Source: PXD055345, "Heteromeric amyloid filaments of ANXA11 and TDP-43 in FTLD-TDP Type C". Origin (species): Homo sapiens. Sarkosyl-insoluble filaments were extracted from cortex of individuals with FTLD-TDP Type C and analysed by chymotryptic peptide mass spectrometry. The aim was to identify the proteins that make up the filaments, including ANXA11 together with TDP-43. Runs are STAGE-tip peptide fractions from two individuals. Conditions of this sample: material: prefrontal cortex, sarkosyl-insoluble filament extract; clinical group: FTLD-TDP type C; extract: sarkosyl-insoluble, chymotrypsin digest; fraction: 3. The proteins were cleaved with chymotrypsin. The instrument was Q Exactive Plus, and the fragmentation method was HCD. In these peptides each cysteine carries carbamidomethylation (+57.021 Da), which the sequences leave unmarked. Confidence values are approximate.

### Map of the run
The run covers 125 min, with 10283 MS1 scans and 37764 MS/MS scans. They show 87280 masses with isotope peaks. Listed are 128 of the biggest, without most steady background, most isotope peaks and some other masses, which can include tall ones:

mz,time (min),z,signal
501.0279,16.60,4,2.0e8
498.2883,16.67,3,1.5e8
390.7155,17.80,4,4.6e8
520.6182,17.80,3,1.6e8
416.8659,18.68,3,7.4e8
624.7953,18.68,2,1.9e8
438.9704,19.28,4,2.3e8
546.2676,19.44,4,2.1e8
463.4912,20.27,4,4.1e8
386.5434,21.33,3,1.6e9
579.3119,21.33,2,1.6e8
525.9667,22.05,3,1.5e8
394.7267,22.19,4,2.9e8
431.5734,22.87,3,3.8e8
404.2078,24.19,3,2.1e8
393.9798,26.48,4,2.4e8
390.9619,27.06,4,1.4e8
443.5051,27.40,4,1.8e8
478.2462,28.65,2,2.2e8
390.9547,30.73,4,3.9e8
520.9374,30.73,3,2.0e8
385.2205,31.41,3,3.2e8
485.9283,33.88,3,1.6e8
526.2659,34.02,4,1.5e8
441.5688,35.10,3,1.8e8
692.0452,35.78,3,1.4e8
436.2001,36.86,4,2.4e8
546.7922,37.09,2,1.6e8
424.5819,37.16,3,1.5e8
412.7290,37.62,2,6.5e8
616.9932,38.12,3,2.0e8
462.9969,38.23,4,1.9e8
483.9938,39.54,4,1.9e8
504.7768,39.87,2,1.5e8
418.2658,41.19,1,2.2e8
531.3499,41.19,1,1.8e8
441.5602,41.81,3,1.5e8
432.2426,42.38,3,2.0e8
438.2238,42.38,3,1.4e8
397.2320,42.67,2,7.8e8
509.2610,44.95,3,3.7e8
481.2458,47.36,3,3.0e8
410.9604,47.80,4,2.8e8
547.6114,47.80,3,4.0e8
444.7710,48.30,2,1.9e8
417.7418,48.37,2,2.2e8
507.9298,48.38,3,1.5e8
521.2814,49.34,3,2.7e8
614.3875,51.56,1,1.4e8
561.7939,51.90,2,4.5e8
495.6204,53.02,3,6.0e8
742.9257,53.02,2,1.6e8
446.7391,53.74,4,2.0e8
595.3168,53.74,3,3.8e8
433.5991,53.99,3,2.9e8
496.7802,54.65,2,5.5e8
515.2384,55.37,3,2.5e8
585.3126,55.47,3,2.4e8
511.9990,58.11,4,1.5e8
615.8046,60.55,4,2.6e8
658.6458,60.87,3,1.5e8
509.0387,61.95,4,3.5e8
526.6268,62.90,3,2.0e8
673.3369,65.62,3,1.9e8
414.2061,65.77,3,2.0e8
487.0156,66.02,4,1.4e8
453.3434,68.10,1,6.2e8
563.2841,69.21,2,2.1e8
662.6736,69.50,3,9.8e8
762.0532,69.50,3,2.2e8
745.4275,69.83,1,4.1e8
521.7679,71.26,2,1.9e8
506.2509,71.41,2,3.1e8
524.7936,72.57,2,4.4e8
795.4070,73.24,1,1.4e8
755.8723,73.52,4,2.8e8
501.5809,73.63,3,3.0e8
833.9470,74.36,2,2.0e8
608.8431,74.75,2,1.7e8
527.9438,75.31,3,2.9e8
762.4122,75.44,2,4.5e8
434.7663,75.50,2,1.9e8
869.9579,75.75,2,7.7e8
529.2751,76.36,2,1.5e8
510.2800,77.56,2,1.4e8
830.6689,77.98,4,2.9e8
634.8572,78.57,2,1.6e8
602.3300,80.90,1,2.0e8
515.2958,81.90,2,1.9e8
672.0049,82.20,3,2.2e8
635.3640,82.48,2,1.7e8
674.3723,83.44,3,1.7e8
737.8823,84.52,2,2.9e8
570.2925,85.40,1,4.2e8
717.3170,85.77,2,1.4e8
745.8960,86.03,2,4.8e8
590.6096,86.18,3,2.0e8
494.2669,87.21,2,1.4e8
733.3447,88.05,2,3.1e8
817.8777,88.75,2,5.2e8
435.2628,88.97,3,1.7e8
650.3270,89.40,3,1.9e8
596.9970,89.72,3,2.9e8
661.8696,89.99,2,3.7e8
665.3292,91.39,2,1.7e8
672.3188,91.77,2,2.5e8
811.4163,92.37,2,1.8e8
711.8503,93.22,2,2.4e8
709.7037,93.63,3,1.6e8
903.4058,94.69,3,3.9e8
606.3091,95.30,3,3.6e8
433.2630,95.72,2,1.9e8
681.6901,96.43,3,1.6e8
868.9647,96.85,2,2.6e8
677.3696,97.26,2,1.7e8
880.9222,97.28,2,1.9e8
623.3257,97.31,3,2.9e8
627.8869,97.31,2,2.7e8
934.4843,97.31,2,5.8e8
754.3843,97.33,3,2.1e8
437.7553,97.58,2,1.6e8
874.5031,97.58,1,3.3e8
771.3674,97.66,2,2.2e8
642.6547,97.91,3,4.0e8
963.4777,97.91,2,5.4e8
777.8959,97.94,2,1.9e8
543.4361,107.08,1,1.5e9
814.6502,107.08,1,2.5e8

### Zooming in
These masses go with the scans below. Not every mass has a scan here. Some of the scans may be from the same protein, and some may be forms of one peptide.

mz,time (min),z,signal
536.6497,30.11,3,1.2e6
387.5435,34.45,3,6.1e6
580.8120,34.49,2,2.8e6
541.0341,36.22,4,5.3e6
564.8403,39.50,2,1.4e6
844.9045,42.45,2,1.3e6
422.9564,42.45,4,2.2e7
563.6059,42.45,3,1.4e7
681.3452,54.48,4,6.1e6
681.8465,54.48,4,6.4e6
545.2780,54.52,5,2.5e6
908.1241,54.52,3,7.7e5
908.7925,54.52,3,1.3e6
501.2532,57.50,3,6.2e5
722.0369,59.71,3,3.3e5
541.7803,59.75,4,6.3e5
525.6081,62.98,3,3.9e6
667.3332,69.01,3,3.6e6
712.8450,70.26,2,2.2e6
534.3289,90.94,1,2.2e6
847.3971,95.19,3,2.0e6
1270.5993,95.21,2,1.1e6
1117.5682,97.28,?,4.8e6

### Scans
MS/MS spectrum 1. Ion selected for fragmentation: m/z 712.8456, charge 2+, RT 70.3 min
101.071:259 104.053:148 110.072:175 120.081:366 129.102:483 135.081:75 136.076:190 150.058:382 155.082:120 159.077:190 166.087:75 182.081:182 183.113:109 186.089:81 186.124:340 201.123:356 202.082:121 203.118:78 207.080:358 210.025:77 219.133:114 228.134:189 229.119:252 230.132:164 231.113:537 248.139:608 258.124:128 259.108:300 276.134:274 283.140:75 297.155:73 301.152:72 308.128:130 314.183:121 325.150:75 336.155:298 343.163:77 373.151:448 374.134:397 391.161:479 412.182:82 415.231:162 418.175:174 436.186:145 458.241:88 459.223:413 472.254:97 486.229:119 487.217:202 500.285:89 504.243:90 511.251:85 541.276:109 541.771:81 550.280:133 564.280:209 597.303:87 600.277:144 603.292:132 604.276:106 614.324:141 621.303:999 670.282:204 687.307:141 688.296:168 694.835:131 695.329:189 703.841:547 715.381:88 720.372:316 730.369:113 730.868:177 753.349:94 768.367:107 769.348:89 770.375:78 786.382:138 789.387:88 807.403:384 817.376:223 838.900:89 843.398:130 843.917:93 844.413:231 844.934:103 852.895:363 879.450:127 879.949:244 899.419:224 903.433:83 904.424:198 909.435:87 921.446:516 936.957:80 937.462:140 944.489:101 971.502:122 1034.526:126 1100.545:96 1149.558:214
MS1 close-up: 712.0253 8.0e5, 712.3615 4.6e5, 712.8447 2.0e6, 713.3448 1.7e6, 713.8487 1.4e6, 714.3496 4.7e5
Matched peaks: 101.071 [a1], 104.053 [immonium M], 120.081 [immonium F], 150.058 [y1], 159.077 [internal-TG], 186.124 [internal-GK], 201.123 [internal-DI-CO], 202.082 [internal-NS], 207.080 [y2], 228.134 [internal-IN], 229.119 [internal-DI], 248.139 [a2], 258.124 [b2-H2O], 259.108 [b2-NH3], 276.134 [b2], 283.140 [internal-NSV-H2O], 301.152 [internal-NSV], 308.128 [y3], 314.183 [internal-GKQ], 343.163 [internal-DIN], 373.151 [b3-H2O], 374.134 [b3-NH3], 391.161 [b3], 415.231 [internal-GKQT], 418.175 [y4-H2O], 436.186 [y4], 487.217 [b4-NH3], 504.243 [b4], 550.280 [b10-H2O^2], 564.280 [y5], 600.277 [b5-H2O], 603.292 [y6-H2O], 604.276 [y6-NH3], 621.303 [y6], 687.307 [b6-H2O], 688.296 [b6-NH3], 703.841 [prec-H2O^2], 720.372 [y7], 786.382 [b7-H2O], 789.387 [y8-H2O], 807.403 [y8], 843.398 [b8-H2O], 903.433 [y9-H2O], 904.424 [y9-NH3], 921.446 [y9], 971.502 [b9-H2O], 1034.526 [y10], 1100.545 [b10-NH3], 1149.558 [y11]
Candidate peptides:
1. QFDINSVGKQTGM, probability 0.99

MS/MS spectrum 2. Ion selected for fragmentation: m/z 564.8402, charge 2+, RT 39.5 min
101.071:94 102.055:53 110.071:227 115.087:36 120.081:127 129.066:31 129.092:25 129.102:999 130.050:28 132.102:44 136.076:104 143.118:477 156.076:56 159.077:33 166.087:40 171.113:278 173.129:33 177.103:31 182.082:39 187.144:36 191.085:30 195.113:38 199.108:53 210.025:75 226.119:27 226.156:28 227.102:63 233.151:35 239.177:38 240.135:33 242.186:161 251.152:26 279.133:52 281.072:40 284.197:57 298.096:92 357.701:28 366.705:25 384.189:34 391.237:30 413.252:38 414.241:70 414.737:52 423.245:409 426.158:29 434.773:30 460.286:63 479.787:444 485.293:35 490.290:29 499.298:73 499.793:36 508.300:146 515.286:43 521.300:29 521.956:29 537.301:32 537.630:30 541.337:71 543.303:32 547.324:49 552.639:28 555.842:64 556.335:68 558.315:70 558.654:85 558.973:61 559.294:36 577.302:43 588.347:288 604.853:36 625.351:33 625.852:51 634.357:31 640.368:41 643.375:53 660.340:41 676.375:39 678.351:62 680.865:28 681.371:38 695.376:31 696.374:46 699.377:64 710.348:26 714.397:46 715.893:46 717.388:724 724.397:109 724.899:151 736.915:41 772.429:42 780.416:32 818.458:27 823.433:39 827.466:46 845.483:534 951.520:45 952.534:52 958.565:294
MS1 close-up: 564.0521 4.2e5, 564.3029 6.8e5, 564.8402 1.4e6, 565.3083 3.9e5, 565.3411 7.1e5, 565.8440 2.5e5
Matched peaks: 101.071 [immonium Q], 102.055 [immonium E], 132.102 [y1], 143.118 [a2], 171.113 [b2], 233.151 [y2], 242.186 [internal-LK], 284.197 [b3], 413.252 [b7^2], 414.241 [y7-H2O^2], 414.737 [y7-NH3^2], 423.245 [y7^2], 460.286 [y4], 479.787 [y8^2], 490.290 [b9-H2O^2], 499.298 [b9^2], 541.337 [b5], 555.842 [prec-H2O^2], 556.335 [prec-NH3^2], 588.347 [y5], 699.377 [y6-H2O], 717.388 [y6], 827.466 [y7-H2O], 845.483 [y7], 958.565 [y8]
Candidate peptides:
1. GILKEQRATL, probability 0.99

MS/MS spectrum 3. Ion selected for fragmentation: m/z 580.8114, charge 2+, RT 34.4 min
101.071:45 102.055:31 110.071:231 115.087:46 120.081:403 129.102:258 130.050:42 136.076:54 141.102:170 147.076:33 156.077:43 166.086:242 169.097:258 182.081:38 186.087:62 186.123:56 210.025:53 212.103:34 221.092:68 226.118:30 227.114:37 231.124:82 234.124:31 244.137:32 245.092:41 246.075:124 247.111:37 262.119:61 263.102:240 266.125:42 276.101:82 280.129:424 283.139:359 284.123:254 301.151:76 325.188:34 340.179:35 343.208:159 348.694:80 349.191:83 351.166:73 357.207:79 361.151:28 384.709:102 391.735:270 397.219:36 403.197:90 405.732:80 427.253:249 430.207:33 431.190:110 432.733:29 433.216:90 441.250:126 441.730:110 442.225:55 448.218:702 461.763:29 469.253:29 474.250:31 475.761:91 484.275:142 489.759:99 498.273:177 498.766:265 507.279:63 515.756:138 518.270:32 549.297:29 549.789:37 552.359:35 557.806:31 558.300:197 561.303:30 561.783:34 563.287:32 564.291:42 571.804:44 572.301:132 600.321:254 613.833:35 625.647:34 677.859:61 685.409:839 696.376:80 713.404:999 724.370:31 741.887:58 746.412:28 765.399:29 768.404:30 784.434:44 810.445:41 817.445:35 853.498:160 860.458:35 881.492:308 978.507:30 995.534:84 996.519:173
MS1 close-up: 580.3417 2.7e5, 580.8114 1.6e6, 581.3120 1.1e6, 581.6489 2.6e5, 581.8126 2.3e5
Matched peaks: 120.081 [immonium F], 141.102 [internal-PA-CO], 166.086 [y1], 169.097 [internal-PA], 186.087 [internal-AN], 227.114 [b2-NH3], 244.137 [b2], 262.119 [y2-H2O], 263.102 [y2-NH3], 280.129 [y2], 283.139 [internal-PAN], 325.188 [internal-NIP], 348.694 [b6-NH3^2], 351.166 [y3], 357.207 [b6^2], 397.219 [b7-NH3^2], 405.732 [b7^2], 430.207 [y4-H2O], 431.190 [y4-NH3], 432.733 [b8-NH3^2], 441.250 [b8^2], 448.218 [y4], 469.253 [b4-NH3], 489.759 [b9-NH3^2], 498.273 [b9^2], 561.303 [y5], 571.804 [prec-H2O^2], 572.301 [prec-NH3^2], 600.321 [b5], 685.409 [a6], 696.376 [b6-NH3], 713.404 [b6], 853.498 [a8], 881.492 [b8], 978.507 [b9-NH3], 995.534 [b9]
Candidate peptides:
1. SRKNNIPANF, probability 0.99

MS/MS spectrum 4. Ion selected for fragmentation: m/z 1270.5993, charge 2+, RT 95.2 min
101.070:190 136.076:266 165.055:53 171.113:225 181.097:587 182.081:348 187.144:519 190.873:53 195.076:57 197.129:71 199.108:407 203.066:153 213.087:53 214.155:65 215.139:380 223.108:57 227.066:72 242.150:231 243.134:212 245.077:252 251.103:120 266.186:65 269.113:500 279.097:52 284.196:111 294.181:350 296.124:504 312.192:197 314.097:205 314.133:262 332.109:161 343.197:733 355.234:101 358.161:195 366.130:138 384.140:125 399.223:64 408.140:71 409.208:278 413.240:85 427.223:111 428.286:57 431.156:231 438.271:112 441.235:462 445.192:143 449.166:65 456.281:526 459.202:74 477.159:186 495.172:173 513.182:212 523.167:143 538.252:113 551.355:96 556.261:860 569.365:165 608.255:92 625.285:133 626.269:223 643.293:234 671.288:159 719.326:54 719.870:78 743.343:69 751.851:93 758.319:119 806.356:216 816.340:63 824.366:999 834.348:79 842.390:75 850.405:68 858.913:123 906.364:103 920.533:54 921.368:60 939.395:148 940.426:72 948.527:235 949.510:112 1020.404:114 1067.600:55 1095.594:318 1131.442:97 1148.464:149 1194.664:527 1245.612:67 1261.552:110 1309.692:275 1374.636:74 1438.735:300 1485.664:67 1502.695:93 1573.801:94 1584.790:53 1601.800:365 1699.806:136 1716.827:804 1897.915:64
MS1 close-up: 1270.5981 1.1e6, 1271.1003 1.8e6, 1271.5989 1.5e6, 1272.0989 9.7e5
Matched peaks: 101.070 [immonium Q], 136.076 [immonium Y], 171.113 [internal-PT-CO], 181.097 [internal-PT-H2O], 182.081 [y1], 187.144 [a2], 197.129 [b2-H2O], 199.108 [internal-PT], 203.066 [internal-DS], 213.087 [internal-DP], 214.155 [internal-IQ-CO], 215.139 [b2], 227.066 [internal-DE-H2O], 242.150 [internal-IQ], 243.134 [internal-IE], 245.077 [internal-DE], 251.103 [y2-H2O], 269.113 [y2], 279.097 [internal-YD], 294.181 [internal-PTI-H2O], 296.124 [internal-DPT-H2O], 312.192 [internal-PTI], 314.097 [internal-EDS-H2O], 314.133 [internal-DPT], 332.109 [internal-EDS], 343.197 [b3], 355.234 [internal-IQL], 358.161 [internal-IED], 366.130 [y3-H2O], 384.140 [y3], 408.140 [internal-DEY], 428.286 [a4], 438.271 [b4-H2O], 441.235 [internal-PTIE], 445.192 [internal-IEDS], 456.281 [b4], 495.172 [y4-H2O], 513.182 [y4], 523.167 [internal-DEYD], 551.355 [b5-H2O], 556.261 [internal-PTIED], 569.365 [b5], 608.255 [y5-H2O], 626.269 [y5], 643.293 [internal-PTIEDS], 719.870 [b12^2], 806.356 [y7-H2O], 824.366 [y7], 850.405 [b14-NH3^2], 858.913 [b14^2], 920.533 [a8], 939.395 [y8], 948.527 [b8], 1067.600 [a9], 1095.594 [b9], 1194.664 [b10], 1309.692 [b11], 1438.735 [b12], 1573.801 [a13], 1601.800 [b13], 1699.806 [b14-NH3], 1716.827 [b14]
Candidate peptides:
1. TIQLIQNHFVDEYDPTIEDSY, probability 0.99

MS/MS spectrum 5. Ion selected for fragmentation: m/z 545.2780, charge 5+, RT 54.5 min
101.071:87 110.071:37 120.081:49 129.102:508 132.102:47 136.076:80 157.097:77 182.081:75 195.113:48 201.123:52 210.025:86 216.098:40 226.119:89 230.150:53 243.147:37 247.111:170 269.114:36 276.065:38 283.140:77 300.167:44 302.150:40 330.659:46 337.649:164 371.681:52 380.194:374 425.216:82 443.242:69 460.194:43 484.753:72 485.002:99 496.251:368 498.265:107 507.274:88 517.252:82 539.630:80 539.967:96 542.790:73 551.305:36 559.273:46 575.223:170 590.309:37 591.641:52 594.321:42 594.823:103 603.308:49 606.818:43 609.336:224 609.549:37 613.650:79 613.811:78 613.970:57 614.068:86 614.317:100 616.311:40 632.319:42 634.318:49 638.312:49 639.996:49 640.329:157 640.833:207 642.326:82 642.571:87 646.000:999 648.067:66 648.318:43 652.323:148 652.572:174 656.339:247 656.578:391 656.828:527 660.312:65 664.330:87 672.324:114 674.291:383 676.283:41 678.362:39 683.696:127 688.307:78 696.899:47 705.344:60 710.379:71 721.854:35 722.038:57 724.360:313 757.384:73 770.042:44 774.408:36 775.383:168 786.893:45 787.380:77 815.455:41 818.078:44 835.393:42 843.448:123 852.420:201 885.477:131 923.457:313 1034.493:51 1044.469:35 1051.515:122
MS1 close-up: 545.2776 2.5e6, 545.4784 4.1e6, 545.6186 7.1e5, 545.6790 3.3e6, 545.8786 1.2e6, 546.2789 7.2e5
Matched peaks: 101.071 [immonium Q], 129.102 [a2], 136.076 [immonium Y], 157.097 [b2], 182.081 [y1], 201.123 [internal-TV], 230.150 [internal-TK], 243.147 [a3], 269.114 [y2], 276.065 [internal-CD], 300.167 [internal-GNK], 337.649 [b6^2], 425.216 [y3], 460.194 [internal-GNKC], 496.251 [y4], 517.252 [y9-H2O^2], 590.309 [y10^2], 609.336 [y5], 613.650 [y16^3], 632.319 [y11-NH3^2], 640.833 [y11^2], 646.000 [y17^3], 656.339 [internal-PSRTVD], 674.291 [b6], 683.696 [y18^3], 705.344 [b19^3], 721.854 [b13^2], 722.038 [y19^3], 724.360 [y6], 775.383 [y20^3], 787.380 [b7], 818.078 [y21^3], 835.393 [y7-NH3], 852.420 [y7], 923.457 [y8], 1034.493 [y9-NH3], 1051.515 [y9]
Candidate peptides:
1. VGNKCDLPSRTVDTKQAQDLARSY, probability 0.99

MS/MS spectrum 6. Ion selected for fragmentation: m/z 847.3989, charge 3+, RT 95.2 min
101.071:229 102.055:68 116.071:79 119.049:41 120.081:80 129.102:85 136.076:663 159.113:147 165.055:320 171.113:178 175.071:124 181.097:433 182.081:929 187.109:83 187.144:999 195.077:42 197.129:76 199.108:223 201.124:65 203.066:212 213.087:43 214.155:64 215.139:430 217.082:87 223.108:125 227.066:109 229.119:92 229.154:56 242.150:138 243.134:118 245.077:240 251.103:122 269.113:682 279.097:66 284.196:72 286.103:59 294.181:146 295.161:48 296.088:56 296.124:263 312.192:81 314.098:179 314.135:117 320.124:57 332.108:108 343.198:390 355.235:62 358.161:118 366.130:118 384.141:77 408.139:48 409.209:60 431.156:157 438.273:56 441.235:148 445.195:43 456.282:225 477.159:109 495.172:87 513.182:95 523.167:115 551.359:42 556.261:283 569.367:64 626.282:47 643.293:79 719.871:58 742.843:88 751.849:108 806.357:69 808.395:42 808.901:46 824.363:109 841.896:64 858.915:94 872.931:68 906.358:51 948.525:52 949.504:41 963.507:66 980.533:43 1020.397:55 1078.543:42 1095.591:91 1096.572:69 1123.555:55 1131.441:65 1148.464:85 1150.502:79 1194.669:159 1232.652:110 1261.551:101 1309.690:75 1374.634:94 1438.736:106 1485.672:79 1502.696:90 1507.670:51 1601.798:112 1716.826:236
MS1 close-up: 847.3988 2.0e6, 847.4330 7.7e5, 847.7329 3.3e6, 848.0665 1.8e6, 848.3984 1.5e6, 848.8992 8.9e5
Same neutral mass as scan 4, at another charge and at about the same time. Shared peaks include that scan's b13, b14, b14^2, y1, y2, y3, y4 and y7.
Matched peaks: 101.071 [immonium Q], 102.055 [immonium E], 120.081 [immonium F], 136.076 [immonium Y], 171.113 [internal-PT-CO], 175.071 [internal-DS-CO], 181.097 [internal-PT-H2O], 182.081 [y1], 187.144 [a2], 197.129 [b2-H2O], 199.108 [internal-PT], 203.066 [internal-DS], 213.087 [internal-DP], 214.155 [internal-IQ-CO], 215.139 [b2], 217.082 [internal-DE-CO], 227.066 [internal-DE-H2O], 242.150 [internal-IQ], 243.134 [internal-IE], 245.077 [internal-DE], 251.103 [y2-H2O], 269.113 [y2], 279.097 [internal-YD], 294.181 [internal-PTI-H2O], 296.124 [internal-DPT-H2O], 312.192 [internal-PTI], 314.098 [internal-EDS-H2O], 314.135 [internal-DPT], 332.108 [internal-EDS], 343.198 [b3], 355.235 [internal-IQL], 358.161 [internal-IED], 366.130 [y3-H2O], 384.141 [y3], 408.139 [internal-DEY], 438.273 [b4-H2O], 441.235 [internal-PTIE], 445.195 [internal-IEDS], 456.282 [b4], 495.172 [y4-H2O], 513.182 [y4], 523.167 [internal-DEYD], 551.359 [b5-H2O], 556.261 [internal-PTIED], 569.367 [b5], 643.293 [internal-PTIEDS], 719.871 [b12^2], 806.357 [y7-H2O], 824.363 [y7], 858.915 [b14^2], 948.525 [b8], 1095.591 [b9], 1194.669 [b10], 1309.690 [b11], 1438.736 [b12], 1601.798 [b13], 1716.826 [b14]
Candidate peptides:
1. TIQLIQNHFVDEYDPTIEDSY, probability 0.99

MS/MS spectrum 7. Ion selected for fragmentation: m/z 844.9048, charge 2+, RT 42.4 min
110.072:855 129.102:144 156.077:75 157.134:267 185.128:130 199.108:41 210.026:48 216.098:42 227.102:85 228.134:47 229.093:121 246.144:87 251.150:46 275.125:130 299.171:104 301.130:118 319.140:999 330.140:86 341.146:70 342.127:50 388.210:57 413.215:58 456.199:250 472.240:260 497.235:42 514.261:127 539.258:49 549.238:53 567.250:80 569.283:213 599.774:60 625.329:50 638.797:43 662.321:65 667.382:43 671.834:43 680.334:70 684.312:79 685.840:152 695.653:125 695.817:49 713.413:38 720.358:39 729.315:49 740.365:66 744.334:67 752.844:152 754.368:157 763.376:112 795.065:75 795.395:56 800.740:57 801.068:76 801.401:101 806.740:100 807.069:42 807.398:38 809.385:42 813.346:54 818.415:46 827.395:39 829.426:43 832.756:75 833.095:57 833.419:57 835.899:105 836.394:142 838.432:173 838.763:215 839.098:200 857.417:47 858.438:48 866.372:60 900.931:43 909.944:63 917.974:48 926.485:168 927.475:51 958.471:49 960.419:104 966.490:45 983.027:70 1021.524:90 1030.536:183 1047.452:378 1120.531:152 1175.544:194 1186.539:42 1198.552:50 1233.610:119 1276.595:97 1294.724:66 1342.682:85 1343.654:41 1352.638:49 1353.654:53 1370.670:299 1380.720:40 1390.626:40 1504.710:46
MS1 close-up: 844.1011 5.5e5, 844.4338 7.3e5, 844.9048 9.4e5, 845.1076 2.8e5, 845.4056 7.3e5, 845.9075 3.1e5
Matched peaks: 110.072 [immonium H], 157.134 [a2], 185.128 [b2], 216.098 [internal-NT], 228.134 [internal-IN], 229.093 [internal-NN], 251.150 [internal-IH], 275.125 [internal-HH], 299.171 [b3], 301.130 [y2-H2O], 319.140 [y2], 330.140 [internal-NNT], 388.210 [internal-IHH], 413.215 [b4], 456.199 [y3], 497.235 [b5-NH3], 514.261 [b5], 569.283 [y4], 625.329 [b6-NH3], 638.797 [y10^2], 684.312 [y5], 685.840 [b12^2], 695.817 [y11^2], 744.334 [y12-NH3^2], 752.844 [y12^2], 754.368 [b13^2], 809.385 [y13^2], 813.346 [y6], 835.899 [prec-H2O^2], 836.394 [prec-NH3^2], 858.438 [b8-H2O], 960.419 [y7], 1047.452 [y8], 1120.531 [b10], 1175.544 [y9], 1233.610 [b11], 1276.595 [y10], 1342.682 [a12], 1353.654 [b12-NH3], 1370.670 [b12], 1390.626 [y11]
Candidate peptides:
1. AINNTKSFEDIHHY, probability 0.99

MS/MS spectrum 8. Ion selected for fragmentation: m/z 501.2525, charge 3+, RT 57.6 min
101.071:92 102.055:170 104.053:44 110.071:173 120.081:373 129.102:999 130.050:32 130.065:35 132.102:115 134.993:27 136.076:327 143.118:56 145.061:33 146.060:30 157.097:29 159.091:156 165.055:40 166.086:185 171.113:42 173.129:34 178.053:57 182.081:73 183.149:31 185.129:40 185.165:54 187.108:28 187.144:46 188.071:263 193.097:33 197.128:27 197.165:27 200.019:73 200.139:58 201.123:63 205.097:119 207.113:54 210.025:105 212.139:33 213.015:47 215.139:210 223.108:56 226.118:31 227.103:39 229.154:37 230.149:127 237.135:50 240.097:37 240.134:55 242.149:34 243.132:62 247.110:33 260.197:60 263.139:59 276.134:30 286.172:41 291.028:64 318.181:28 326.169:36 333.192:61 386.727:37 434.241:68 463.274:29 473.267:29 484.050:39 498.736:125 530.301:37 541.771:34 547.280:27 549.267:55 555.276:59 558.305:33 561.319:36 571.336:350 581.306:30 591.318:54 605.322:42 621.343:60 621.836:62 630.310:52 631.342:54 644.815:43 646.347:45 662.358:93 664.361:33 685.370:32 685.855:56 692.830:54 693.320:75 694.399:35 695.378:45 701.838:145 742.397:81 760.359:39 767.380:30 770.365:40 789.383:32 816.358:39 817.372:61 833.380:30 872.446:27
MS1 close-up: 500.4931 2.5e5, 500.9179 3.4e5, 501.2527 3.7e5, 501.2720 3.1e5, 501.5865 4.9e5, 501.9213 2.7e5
Matched peaks: 102.055 [immonium E], 104.053 [immonium M], 159.091 [immonium W], 205.097 [y1], 286.172 [y4^2], 318.181 [y2], 571.336 [y4], 630.310 [b5], 685.370 [y5], 692.830 [y11-NH3^2], 742.397 [y6], 816.358 [b7]
Candidate peptides:
1. VNRMEEGNPRLW isolated at M+1, probability 0.90

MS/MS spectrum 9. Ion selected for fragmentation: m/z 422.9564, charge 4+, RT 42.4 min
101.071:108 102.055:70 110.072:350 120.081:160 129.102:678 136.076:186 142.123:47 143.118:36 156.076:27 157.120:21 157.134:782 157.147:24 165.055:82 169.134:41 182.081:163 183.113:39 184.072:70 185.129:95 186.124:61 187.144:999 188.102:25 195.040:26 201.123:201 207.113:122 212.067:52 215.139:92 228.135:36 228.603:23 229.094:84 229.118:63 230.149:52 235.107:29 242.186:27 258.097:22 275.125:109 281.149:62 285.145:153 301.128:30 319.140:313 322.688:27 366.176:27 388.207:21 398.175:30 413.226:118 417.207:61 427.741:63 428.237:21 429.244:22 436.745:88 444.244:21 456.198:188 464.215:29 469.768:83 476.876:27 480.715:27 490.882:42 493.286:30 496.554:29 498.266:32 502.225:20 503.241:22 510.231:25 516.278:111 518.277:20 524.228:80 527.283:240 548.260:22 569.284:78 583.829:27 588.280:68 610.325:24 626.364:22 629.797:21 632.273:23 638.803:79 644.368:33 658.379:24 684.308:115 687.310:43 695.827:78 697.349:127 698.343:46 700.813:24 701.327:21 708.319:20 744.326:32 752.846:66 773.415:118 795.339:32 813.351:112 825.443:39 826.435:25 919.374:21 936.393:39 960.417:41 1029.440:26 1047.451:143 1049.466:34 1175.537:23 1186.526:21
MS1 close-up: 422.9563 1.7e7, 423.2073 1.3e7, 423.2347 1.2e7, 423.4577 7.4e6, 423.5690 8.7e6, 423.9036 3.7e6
Same neutral mass as scan 7, in a different charge state and at about the same time. Recurring here: scan 7's y5, y6, y7, y8, y9, y10^2, y11^2 and y12^2.
Matched peaks: 102.055 [immonium E], 110.072 [immonium H], 120.081 [immonium F], 136.076 [immonium Y], 157.134 [a2], 182.081 [y1], 185.129 [b2], 201.123 [internal-DI-CO], 207.113 [internal-SF-CO], 228.135 [internal-IN], 228.603 [y3^2], 229.094 [internal-NN], 229.118 [internal-DI], 230.149 [internal-TK], 235.107 [internal-SF], 275.125 [internal-HH], 285.145 [y4^2], 301.128 [y2-H2O], 319.140 [y2], 366.176 [internal-DIH], 388.207 [internal-IHH], 398.175 [y6-H2O^2], 456.198 [y3], 464.215 [y11^3], 480.715 [y7^2], 502.225 [y12^3], 503.241 [b13^3], 524.228 [y8^2], 569.284 [y4], 588.280 [y9^2], 629.797 [y10-H2O^2], 638.803 [y10^2], 684.308 [y5], 687.310 [y11-NH3^2], 695.827 [y11^2], 744.326 [y12-NH3^2], 752.846 [y12^2], 795.339 [y6-H2O], 813.351 [y6], 960.417 [y7], 1029.440 [y8-H2O], 1047.451 [y8], 1175.537 [y9]
Candidate peptides:
1. AINNTKSFEDIHHY, probability 0.99

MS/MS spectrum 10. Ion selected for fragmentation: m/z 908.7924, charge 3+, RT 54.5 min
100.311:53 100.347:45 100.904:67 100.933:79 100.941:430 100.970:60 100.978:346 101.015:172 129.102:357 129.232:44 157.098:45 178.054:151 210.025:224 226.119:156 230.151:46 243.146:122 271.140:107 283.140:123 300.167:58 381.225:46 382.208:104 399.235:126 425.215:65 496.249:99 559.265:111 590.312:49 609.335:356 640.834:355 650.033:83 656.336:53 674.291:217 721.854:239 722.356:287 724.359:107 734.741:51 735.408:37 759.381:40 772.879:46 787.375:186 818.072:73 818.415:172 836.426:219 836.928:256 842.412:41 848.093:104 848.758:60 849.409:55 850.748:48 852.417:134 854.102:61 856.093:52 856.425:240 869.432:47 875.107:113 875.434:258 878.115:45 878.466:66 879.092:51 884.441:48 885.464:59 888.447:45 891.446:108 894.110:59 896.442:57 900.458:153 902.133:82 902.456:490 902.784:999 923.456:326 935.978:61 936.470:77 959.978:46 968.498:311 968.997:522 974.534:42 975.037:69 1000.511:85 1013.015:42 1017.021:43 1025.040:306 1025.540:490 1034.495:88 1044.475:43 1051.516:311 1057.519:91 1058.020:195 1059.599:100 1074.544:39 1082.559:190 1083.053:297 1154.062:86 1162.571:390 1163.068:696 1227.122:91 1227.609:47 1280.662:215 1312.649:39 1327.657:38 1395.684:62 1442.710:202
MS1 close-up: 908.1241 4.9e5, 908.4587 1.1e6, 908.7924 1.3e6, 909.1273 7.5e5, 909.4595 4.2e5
Matched peaks: 129.102 [a2], 157.098 [b2], 230.151 [internal-TK], 243.146 [a3], 271.140 [b3], 300.167 [internal-GNK], 381.225 [b4-H2O], 382.208 [b4-NH3], 399.235 [b4], 425.215 [y3], 496.249 [y4], 559.265 [b5], 590.312 [y10^2], 609.335 [y5], 640.834 [y11^2], 656.336 [internal-PSRTVD], 674.291 [b6], 721.854 [b13^2], 722.356 [b13^2 isotope], 724.359 [y6], 759.381 [a7], 787.375 [b7], 836.426 [b15^2], 836.928 [b15^2 isotope], 852.417 [y7], 856.093 [y22^3], 856.425 [y22^3 isotope], 875.107 [y23^3], 875.434 [y23^3 isotope], 884.441 [b8], 891.446 [b16-H2O^2], 900.458 [b16^2], 902.133 [prec-H2O^3], 902.456 [prec-NH3^3], 902.784 [prec-NH3^3 isotope], 923.456 [y8], 935.978 [b17^2], 959.978 [y17-NH3^2], 968.498 [y17^2], 968.997 [y17^2 isotope], 1025.040 [y18^2], 1025.540 [y18^2 isotope], 1034.495 [y9-NH3], 1051.516 [y9], 1057.519 [b19^2], 1058.020 [b19^2 isotope], 1082.559 [y19^2], 1083.053 [y19^2 isotope], 1154.062 [y20-NH3^2], 1162.571 [y20^2], 1163.068 [y20^2 isotope], 1280.662 [y11], 1395.684 [y12], 1442.710 [b13]
Candidate peptides:
1. VGNKCDLPSRTVDTKQAQDLARSY isolated at M+2, probability 0.99

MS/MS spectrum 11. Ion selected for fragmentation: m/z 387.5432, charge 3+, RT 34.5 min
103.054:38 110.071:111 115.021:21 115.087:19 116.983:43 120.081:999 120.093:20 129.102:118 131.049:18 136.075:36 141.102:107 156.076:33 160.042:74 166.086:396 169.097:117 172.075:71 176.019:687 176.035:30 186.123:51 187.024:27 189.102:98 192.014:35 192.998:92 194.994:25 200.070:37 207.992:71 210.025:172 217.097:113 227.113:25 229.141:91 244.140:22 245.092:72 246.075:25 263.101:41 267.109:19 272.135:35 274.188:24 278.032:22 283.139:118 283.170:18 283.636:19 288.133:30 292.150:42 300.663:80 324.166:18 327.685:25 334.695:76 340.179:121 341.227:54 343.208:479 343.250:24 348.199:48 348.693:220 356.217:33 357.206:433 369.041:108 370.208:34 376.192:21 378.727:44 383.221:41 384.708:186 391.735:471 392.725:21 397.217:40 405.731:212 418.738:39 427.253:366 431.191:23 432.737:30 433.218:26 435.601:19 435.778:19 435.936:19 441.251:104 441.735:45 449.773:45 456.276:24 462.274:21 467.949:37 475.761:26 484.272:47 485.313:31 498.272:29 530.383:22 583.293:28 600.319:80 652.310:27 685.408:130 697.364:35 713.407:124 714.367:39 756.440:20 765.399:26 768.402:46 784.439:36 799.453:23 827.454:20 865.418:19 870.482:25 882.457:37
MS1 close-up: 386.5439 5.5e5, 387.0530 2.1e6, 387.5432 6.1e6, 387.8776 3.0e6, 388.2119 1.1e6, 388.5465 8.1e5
The same neutral mass as scan 3, in a different charge state and at about the same time. Shared peaks include that scan's b2, b5, b6, b6^2, b7^2, b8^2, b9^2 and y1.
Matched peaks: 120.081 [immonium F], 166.086 [y1], 227.113 [b2-NH3], 244.140 [b2], 263.101 [y2-NH3], 283.139 [internal-PAN], 292.150 [b5-NH3^2], 300.663 [b5^2], 348.199 [b6-H2O^2], 348.693 [b6-NH3^2], 357.206 [b6^2], 397.217 [b7-NH3^2], 405.731 [b7^2], 431.191 [y4-NH3], 432.737 [b8-NH3^2], 441.251 [b8^2], 498.272 [b9^2], 583.293 [b5-NH3], 600.319 [b5], 685.408 [a6], 713.407 [b6]
Candidate peptides:
1. SRKNNIPANF, probability 0.99

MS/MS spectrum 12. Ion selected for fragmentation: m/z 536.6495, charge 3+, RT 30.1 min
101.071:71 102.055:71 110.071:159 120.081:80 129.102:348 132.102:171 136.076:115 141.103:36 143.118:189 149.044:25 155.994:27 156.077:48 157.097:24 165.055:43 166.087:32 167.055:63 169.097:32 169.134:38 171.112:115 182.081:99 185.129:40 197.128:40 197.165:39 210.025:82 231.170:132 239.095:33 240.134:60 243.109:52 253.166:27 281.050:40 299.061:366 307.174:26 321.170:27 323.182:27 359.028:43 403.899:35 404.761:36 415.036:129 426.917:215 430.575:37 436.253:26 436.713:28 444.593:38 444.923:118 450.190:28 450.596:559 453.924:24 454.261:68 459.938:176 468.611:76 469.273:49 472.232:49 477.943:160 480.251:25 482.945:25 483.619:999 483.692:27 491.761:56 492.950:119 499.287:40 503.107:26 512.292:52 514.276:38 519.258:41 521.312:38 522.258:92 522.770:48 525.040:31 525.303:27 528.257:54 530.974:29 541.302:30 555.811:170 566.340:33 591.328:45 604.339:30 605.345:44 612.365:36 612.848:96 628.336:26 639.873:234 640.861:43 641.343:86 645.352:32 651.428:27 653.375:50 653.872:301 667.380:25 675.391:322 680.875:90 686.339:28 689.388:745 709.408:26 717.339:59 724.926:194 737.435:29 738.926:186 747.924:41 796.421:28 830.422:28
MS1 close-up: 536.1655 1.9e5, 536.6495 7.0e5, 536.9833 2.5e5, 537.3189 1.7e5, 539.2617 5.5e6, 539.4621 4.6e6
Matched peaks: 101.071 [immonium Q], 102.055 [immonium E], 132.102 [y1], 231.170 [y2], 253.166 [b2-NH3], 321.170 [b5^2], 491.761 [b8^2], 512.292 [b4], 530.974 [prec-NH3^3], 555.811 [b9^2], 604.339 [b10^2], 641.343 [b5], 645.352 [b11-NH3^2], 653.872 [b11^2], 680.875 [b12-NH3^2], 689.388 [b12^2], 738.926 [b13^2], 747.924 [y13^2]
Candidate peptides:
1. LRQNEGQRKPVAVL, probability 0.99

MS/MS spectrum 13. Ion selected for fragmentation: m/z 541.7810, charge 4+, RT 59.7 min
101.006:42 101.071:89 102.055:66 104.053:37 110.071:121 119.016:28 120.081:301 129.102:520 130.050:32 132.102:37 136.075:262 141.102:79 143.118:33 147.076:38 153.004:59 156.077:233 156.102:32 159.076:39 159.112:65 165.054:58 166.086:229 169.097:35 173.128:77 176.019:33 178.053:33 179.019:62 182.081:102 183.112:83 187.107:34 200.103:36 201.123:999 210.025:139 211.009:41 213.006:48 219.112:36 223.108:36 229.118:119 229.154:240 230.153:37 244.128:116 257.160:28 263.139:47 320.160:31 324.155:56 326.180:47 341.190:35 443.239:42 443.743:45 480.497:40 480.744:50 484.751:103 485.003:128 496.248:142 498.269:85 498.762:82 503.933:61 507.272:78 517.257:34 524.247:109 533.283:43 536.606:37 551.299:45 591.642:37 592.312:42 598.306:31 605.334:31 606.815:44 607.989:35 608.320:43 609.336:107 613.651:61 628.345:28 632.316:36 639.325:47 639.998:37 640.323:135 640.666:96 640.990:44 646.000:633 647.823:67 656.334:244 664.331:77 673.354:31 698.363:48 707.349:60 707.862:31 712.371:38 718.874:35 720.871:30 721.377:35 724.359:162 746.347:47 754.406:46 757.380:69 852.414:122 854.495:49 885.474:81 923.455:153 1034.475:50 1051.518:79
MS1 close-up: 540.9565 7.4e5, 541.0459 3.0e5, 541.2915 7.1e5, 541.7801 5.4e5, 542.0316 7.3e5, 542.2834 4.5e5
Against scan 5, the neutral mass is about 558.26 Da lighter. Recurring here: that scan's y4, y5, y6, y7, y8, y9, y16^3 and y17^3. Moved by the same mass: scan 5's b7 to 229.118 (b2 here).
Matched peaks: 101.071 [immonium Q], 136.075 [immonium Y], 182.081 [y1], 201.123 [a2], 229.118 [b2], 341.190 [internal-PSR], 484.751 [y17^4], 485.003 [y17^4 isotope], 496.248 [y4], 517.257 [y9-H2O^2], 551.299 [b5-H2O], 592.312 [y5-NH3], 609.336 [y5], 613.651 [y16^3], 632.316 [y11-NH3^2], 646.000 [y17^3], 656.334 [internal-PSRTVD], 707.349 [y6-NH3], 712.371 [b13-NH3^2], 720.871 [b13^2], 721.377 [b13^2 isotope], 724.359 [y6], 852.414 [y7], 923.455 [y8], 1034.475 [y9-NH3], 1051.518 [y9]
Candidate peptides:
1. DLPSRTVDTKQAQDLARSY, probability 0.99

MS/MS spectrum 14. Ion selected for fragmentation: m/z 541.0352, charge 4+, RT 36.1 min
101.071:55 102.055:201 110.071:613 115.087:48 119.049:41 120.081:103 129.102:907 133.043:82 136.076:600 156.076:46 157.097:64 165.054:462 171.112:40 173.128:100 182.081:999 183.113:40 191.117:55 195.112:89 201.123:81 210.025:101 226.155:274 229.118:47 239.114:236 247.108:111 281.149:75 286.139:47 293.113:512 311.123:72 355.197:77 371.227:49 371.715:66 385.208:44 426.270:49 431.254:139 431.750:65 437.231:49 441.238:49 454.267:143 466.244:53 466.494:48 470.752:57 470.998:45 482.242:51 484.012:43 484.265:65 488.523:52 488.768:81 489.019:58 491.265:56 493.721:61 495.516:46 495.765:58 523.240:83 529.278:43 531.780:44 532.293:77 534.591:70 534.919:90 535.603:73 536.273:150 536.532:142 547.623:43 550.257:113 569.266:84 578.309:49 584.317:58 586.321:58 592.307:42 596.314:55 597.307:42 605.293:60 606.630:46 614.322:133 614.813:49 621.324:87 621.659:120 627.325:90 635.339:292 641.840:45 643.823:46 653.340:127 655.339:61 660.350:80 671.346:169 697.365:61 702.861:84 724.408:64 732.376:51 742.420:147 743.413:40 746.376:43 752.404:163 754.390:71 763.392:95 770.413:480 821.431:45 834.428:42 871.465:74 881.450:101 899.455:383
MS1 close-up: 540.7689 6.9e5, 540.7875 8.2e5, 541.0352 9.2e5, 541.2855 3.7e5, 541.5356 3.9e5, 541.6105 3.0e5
Matched peaks: 101.071 [immonium Q], 102.055 [immonium E], 110.071 [immonium H], 133.043 [immonium C(cam)], 136.076 [immonium Y], 182.081 [y1], 239.114 [b2], 281.149 [y2], 355.197 [internal-PKE], 371.227 [internal-EIK], 454.267 [internal-PKEV], 482.242 [b5], 493.721 [b9^2], 536.273 [prec-H2O^4], 536.532 [prec-NH3^4], 550.257 [b10^2], 569.266 [b6], 584.317 [b16^3], 614.322 [b11^2], 627.325 [b17^3], 635.339 [y5], 655.339 [b12-NH3^2], 660.350 [b18^3], 697.365 [b7], 732.376 [y12^2], 746.376 [y6-NH3], 754.390 [b14-H2O^2], 763.392 [y6], 834.428 [y7]
Candidate peptides:
1. HTVSGSKCEIKVAQPKEVY isolated at M+1, probability 0.99

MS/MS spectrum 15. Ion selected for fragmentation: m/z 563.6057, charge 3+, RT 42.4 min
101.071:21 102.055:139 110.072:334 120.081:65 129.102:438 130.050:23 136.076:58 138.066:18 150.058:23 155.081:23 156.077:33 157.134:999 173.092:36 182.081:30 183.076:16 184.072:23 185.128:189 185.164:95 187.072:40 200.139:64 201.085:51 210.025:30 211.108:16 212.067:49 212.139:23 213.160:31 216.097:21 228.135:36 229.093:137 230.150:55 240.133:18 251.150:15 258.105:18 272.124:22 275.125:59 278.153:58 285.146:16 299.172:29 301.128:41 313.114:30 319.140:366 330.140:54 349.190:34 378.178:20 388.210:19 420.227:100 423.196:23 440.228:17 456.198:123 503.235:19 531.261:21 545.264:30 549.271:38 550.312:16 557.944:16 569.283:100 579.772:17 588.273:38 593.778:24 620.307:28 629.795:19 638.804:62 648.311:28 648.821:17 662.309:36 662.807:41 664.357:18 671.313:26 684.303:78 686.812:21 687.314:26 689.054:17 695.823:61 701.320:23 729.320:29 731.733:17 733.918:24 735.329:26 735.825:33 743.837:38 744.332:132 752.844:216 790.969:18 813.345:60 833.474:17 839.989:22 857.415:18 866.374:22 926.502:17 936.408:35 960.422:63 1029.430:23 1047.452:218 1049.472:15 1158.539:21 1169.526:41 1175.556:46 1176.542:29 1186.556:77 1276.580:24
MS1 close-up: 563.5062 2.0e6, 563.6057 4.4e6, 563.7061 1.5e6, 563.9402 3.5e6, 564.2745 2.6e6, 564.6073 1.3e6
The same neutral mass as scan 7, in a different charge state and at about the same time. Recurring here: scan 7's y6, y7, y8, y9, y10, y10^2, y11^2 and y12^2.
Matched peaks: 102.055 [immonium E], 110.072 [immonium H], 120.081 [immonium F], 136.076 [immonium Y], 157.134 [a2], 182.081 [y1], 185.128 [b2], 200.139 [internal-IN-CO], 212.139 [internal-TK-H2O], 216.097 [internal-NT], 228.135 [internal-IN], 229.093 [internal-NN], 230.150 [internal-TK], 251.150 [internal-IH], 275.125 [internal-HH], 285.146 [y4^2], 299.172 [b3], 301.128 [y2-H2O], 319.140 [y2], 330.140 [internal-NNT], 388.210 [internal-IHH], 456.198 [y3], 503.235 [internal-DIHH], 569.283 [y4], 579.772 [y9-NH3^2], 588.273 [y9^2], 629.795 [y10-H2O^2], 638.804 [y10^2], 684.303 [y5], 686.812 [y11-H2O^2], 687.314 [y11-NH3^2], 695.823 [y11^2], 743.837 [y12-H2O^2], 744.332 [y12-NH3^2], 752.844 [y12^2], 813.345 [y6], 960.422 [y7], 1029.430 [y8-H2O], 1047.452 [y8], 1175.556 [y9], 1276.580 [y10]
Candidate peptides:
1. AINNTKSFEDIHHY, probability 0.99

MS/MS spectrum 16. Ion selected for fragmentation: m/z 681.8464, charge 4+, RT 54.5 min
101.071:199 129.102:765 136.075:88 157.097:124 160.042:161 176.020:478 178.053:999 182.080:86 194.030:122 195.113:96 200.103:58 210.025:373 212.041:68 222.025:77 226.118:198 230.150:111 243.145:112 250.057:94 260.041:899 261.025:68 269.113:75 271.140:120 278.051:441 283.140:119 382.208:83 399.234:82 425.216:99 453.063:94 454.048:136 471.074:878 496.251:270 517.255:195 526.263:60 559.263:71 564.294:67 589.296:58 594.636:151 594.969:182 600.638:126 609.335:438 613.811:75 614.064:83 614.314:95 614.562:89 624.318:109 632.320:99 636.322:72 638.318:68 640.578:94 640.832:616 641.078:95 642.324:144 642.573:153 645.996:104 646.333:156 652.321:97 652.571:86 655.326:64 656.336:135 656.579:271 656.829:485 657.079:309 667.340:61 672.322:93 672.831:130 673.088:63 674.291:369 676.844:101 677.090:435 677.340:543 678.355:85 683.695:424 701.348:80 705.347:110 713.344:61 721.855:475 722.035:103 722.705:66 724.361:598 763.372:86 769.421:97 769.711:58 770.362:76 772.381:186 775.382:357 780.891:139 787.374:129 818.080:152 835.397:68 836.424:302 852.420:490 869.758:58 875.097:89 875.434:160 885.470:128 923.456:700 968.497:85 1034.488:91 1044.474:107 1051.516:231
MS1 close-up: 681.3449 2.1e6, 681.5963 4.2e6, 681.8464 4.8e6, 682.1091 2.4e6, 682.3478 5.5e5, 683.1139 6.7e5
Matched peaks: 101.071 [immonium Q], 129.102 [a2], 136.075 [immonium Y], 157.097 [b2], 182.080 [y1], 200.103 [internal-QA], 230.150 [internal-TK], 243.145 [a3], 269.113 [y2], 271.140 [b3], 382.208 [b4-NH3], 399.234 [b4], 425.216 [y3], 496.251 [y4], 517.255 [y9-H2O^2], 526.263 [y9^2], 559.263 [b5], 600.638 [b16^3], 609.335 [y5], 613.811 [y21^4], 614.064 [y21^4 isotope], 614.314 [y21^4 2nd isotope], 614.562 [y21^4 3rd isotope], 624.318 [b17^3], 632.320 [y11-NH3^2], 640.832 [y11^2], 642.324 [y22^4], 642.573 [y22^4 isotope], 645.996 [y17^3], 646.333 [y17^3 isotope], 656.336 [internal-PSRTVD], 656.579 [y23^4], 656.829 [y23^4 isotope], 657.079 [y23^4 2nd isotope], 674.291 [b6], 676.844 [prec-H2O^4], 677.090 [prec-NH3^4], 677.340 [prec-NH3^4 isotope], 683.695 [y18^3], 705.347 [b19^3], 713.344 [b13-NH3^2], 721.855 [b13^2], 722.035 [y19^3], 724.361 [y6], 763.372 [b14-H2O^2], 772.381 [b14^2], 775.382 [y20^3], 787.374 [b7], 818.080 [y21^3], 835.397 [y7-NH3], 836.424 [b15^2], 852.420 [y7], 875.097 [y23^3], 875.434 [y23^3 isotope], 923.456 [y8], 968.497 [y17^2], 1034.488 [y9-NH3], 1051.516 [y9]
Candidate peptides:
1. VGNKCDLPSRTVDTKQAQDLARSY isolated at M+2, probability 0.99

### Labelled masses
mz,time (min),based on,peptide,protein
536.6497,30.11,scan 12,LRQNEGQRKPVAVL,FYTTD1
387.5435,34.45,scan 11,SRKNNIPANF,FYTTD1
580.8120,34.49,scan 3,SRKNNIPANF,FYTTD1
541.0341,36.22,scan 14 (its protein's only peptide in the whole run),HTVSGSKCEIKVAQPKEVY isolated at M+1,HNRNPAB (or a close relative) (rests on one peptide)
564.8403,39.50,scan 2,GILKEQRATL,FYTTD1
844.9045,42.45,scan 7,AINNTKSFEDIHHY,KRAS
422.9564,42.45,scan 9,AINNTKSFEDIHHY,KRAS
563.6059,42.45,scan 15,AINNTKSFEDIHHY,KRAS
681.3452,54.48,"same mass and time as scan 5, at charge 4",VGNKCDLPSRTVDTKQAQDLARSY,KRAS
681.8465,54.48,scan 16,VGNKCDLPSRTVDTKQAQDLARSY isolated at M+2,KRAS
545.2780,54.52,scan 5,VGNKCDLPSRTVDTKQAQDLARSY,KRAS
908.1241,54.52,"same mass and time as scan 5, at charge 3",VGNKCDLPSRTVDTKQAQDLARSY,KRAS
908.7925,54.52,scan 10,VGNKCDLPSRTVDTKQAQDLARSY isolated at M+2,KRAS
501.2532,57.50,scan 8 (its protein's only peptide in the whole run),VNRMEEGNPRLW isolated at M+1,SERINC3 (rests on one peptide)
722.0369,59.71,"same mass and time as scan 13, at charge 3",DLPSRTVDTKQAQDLARSY,KRAS
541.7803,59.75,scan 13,DLPSRTVDTKQAQDLARSY,KRAS
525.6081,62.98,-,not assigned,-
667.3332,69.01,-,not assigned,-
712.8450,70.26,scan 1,QFDINSVGKQTGM,FYTTD1
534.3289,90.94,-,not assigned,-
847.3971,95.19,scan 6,TIQLIQNHFVDEYDPTIEDSY,KRAS (or a close relative)
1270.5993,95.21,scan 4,TIQLIQNHFVDEYDPTIEDSY,KRAS (or a close relative)
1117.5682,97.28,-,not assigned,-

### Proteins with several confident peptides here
- Scans 1, 2, 3, 11 and 12: 4 peptides of UAP56-interacting factor (FYTTD1, Q96QD9). These scans cover residues 144-157, 164-173, 277-289 and 296-305 of its 318 residues.
- Scans 4, 5, 6, 7, 9, 10, 13, 15 and 16: 4 peptides of GTPase KRas (KRAS, P01116). These scans cover residues 20-40, 83-96 and 114-137 of its 189 residues. 1 of the peptides could also come from a close relative.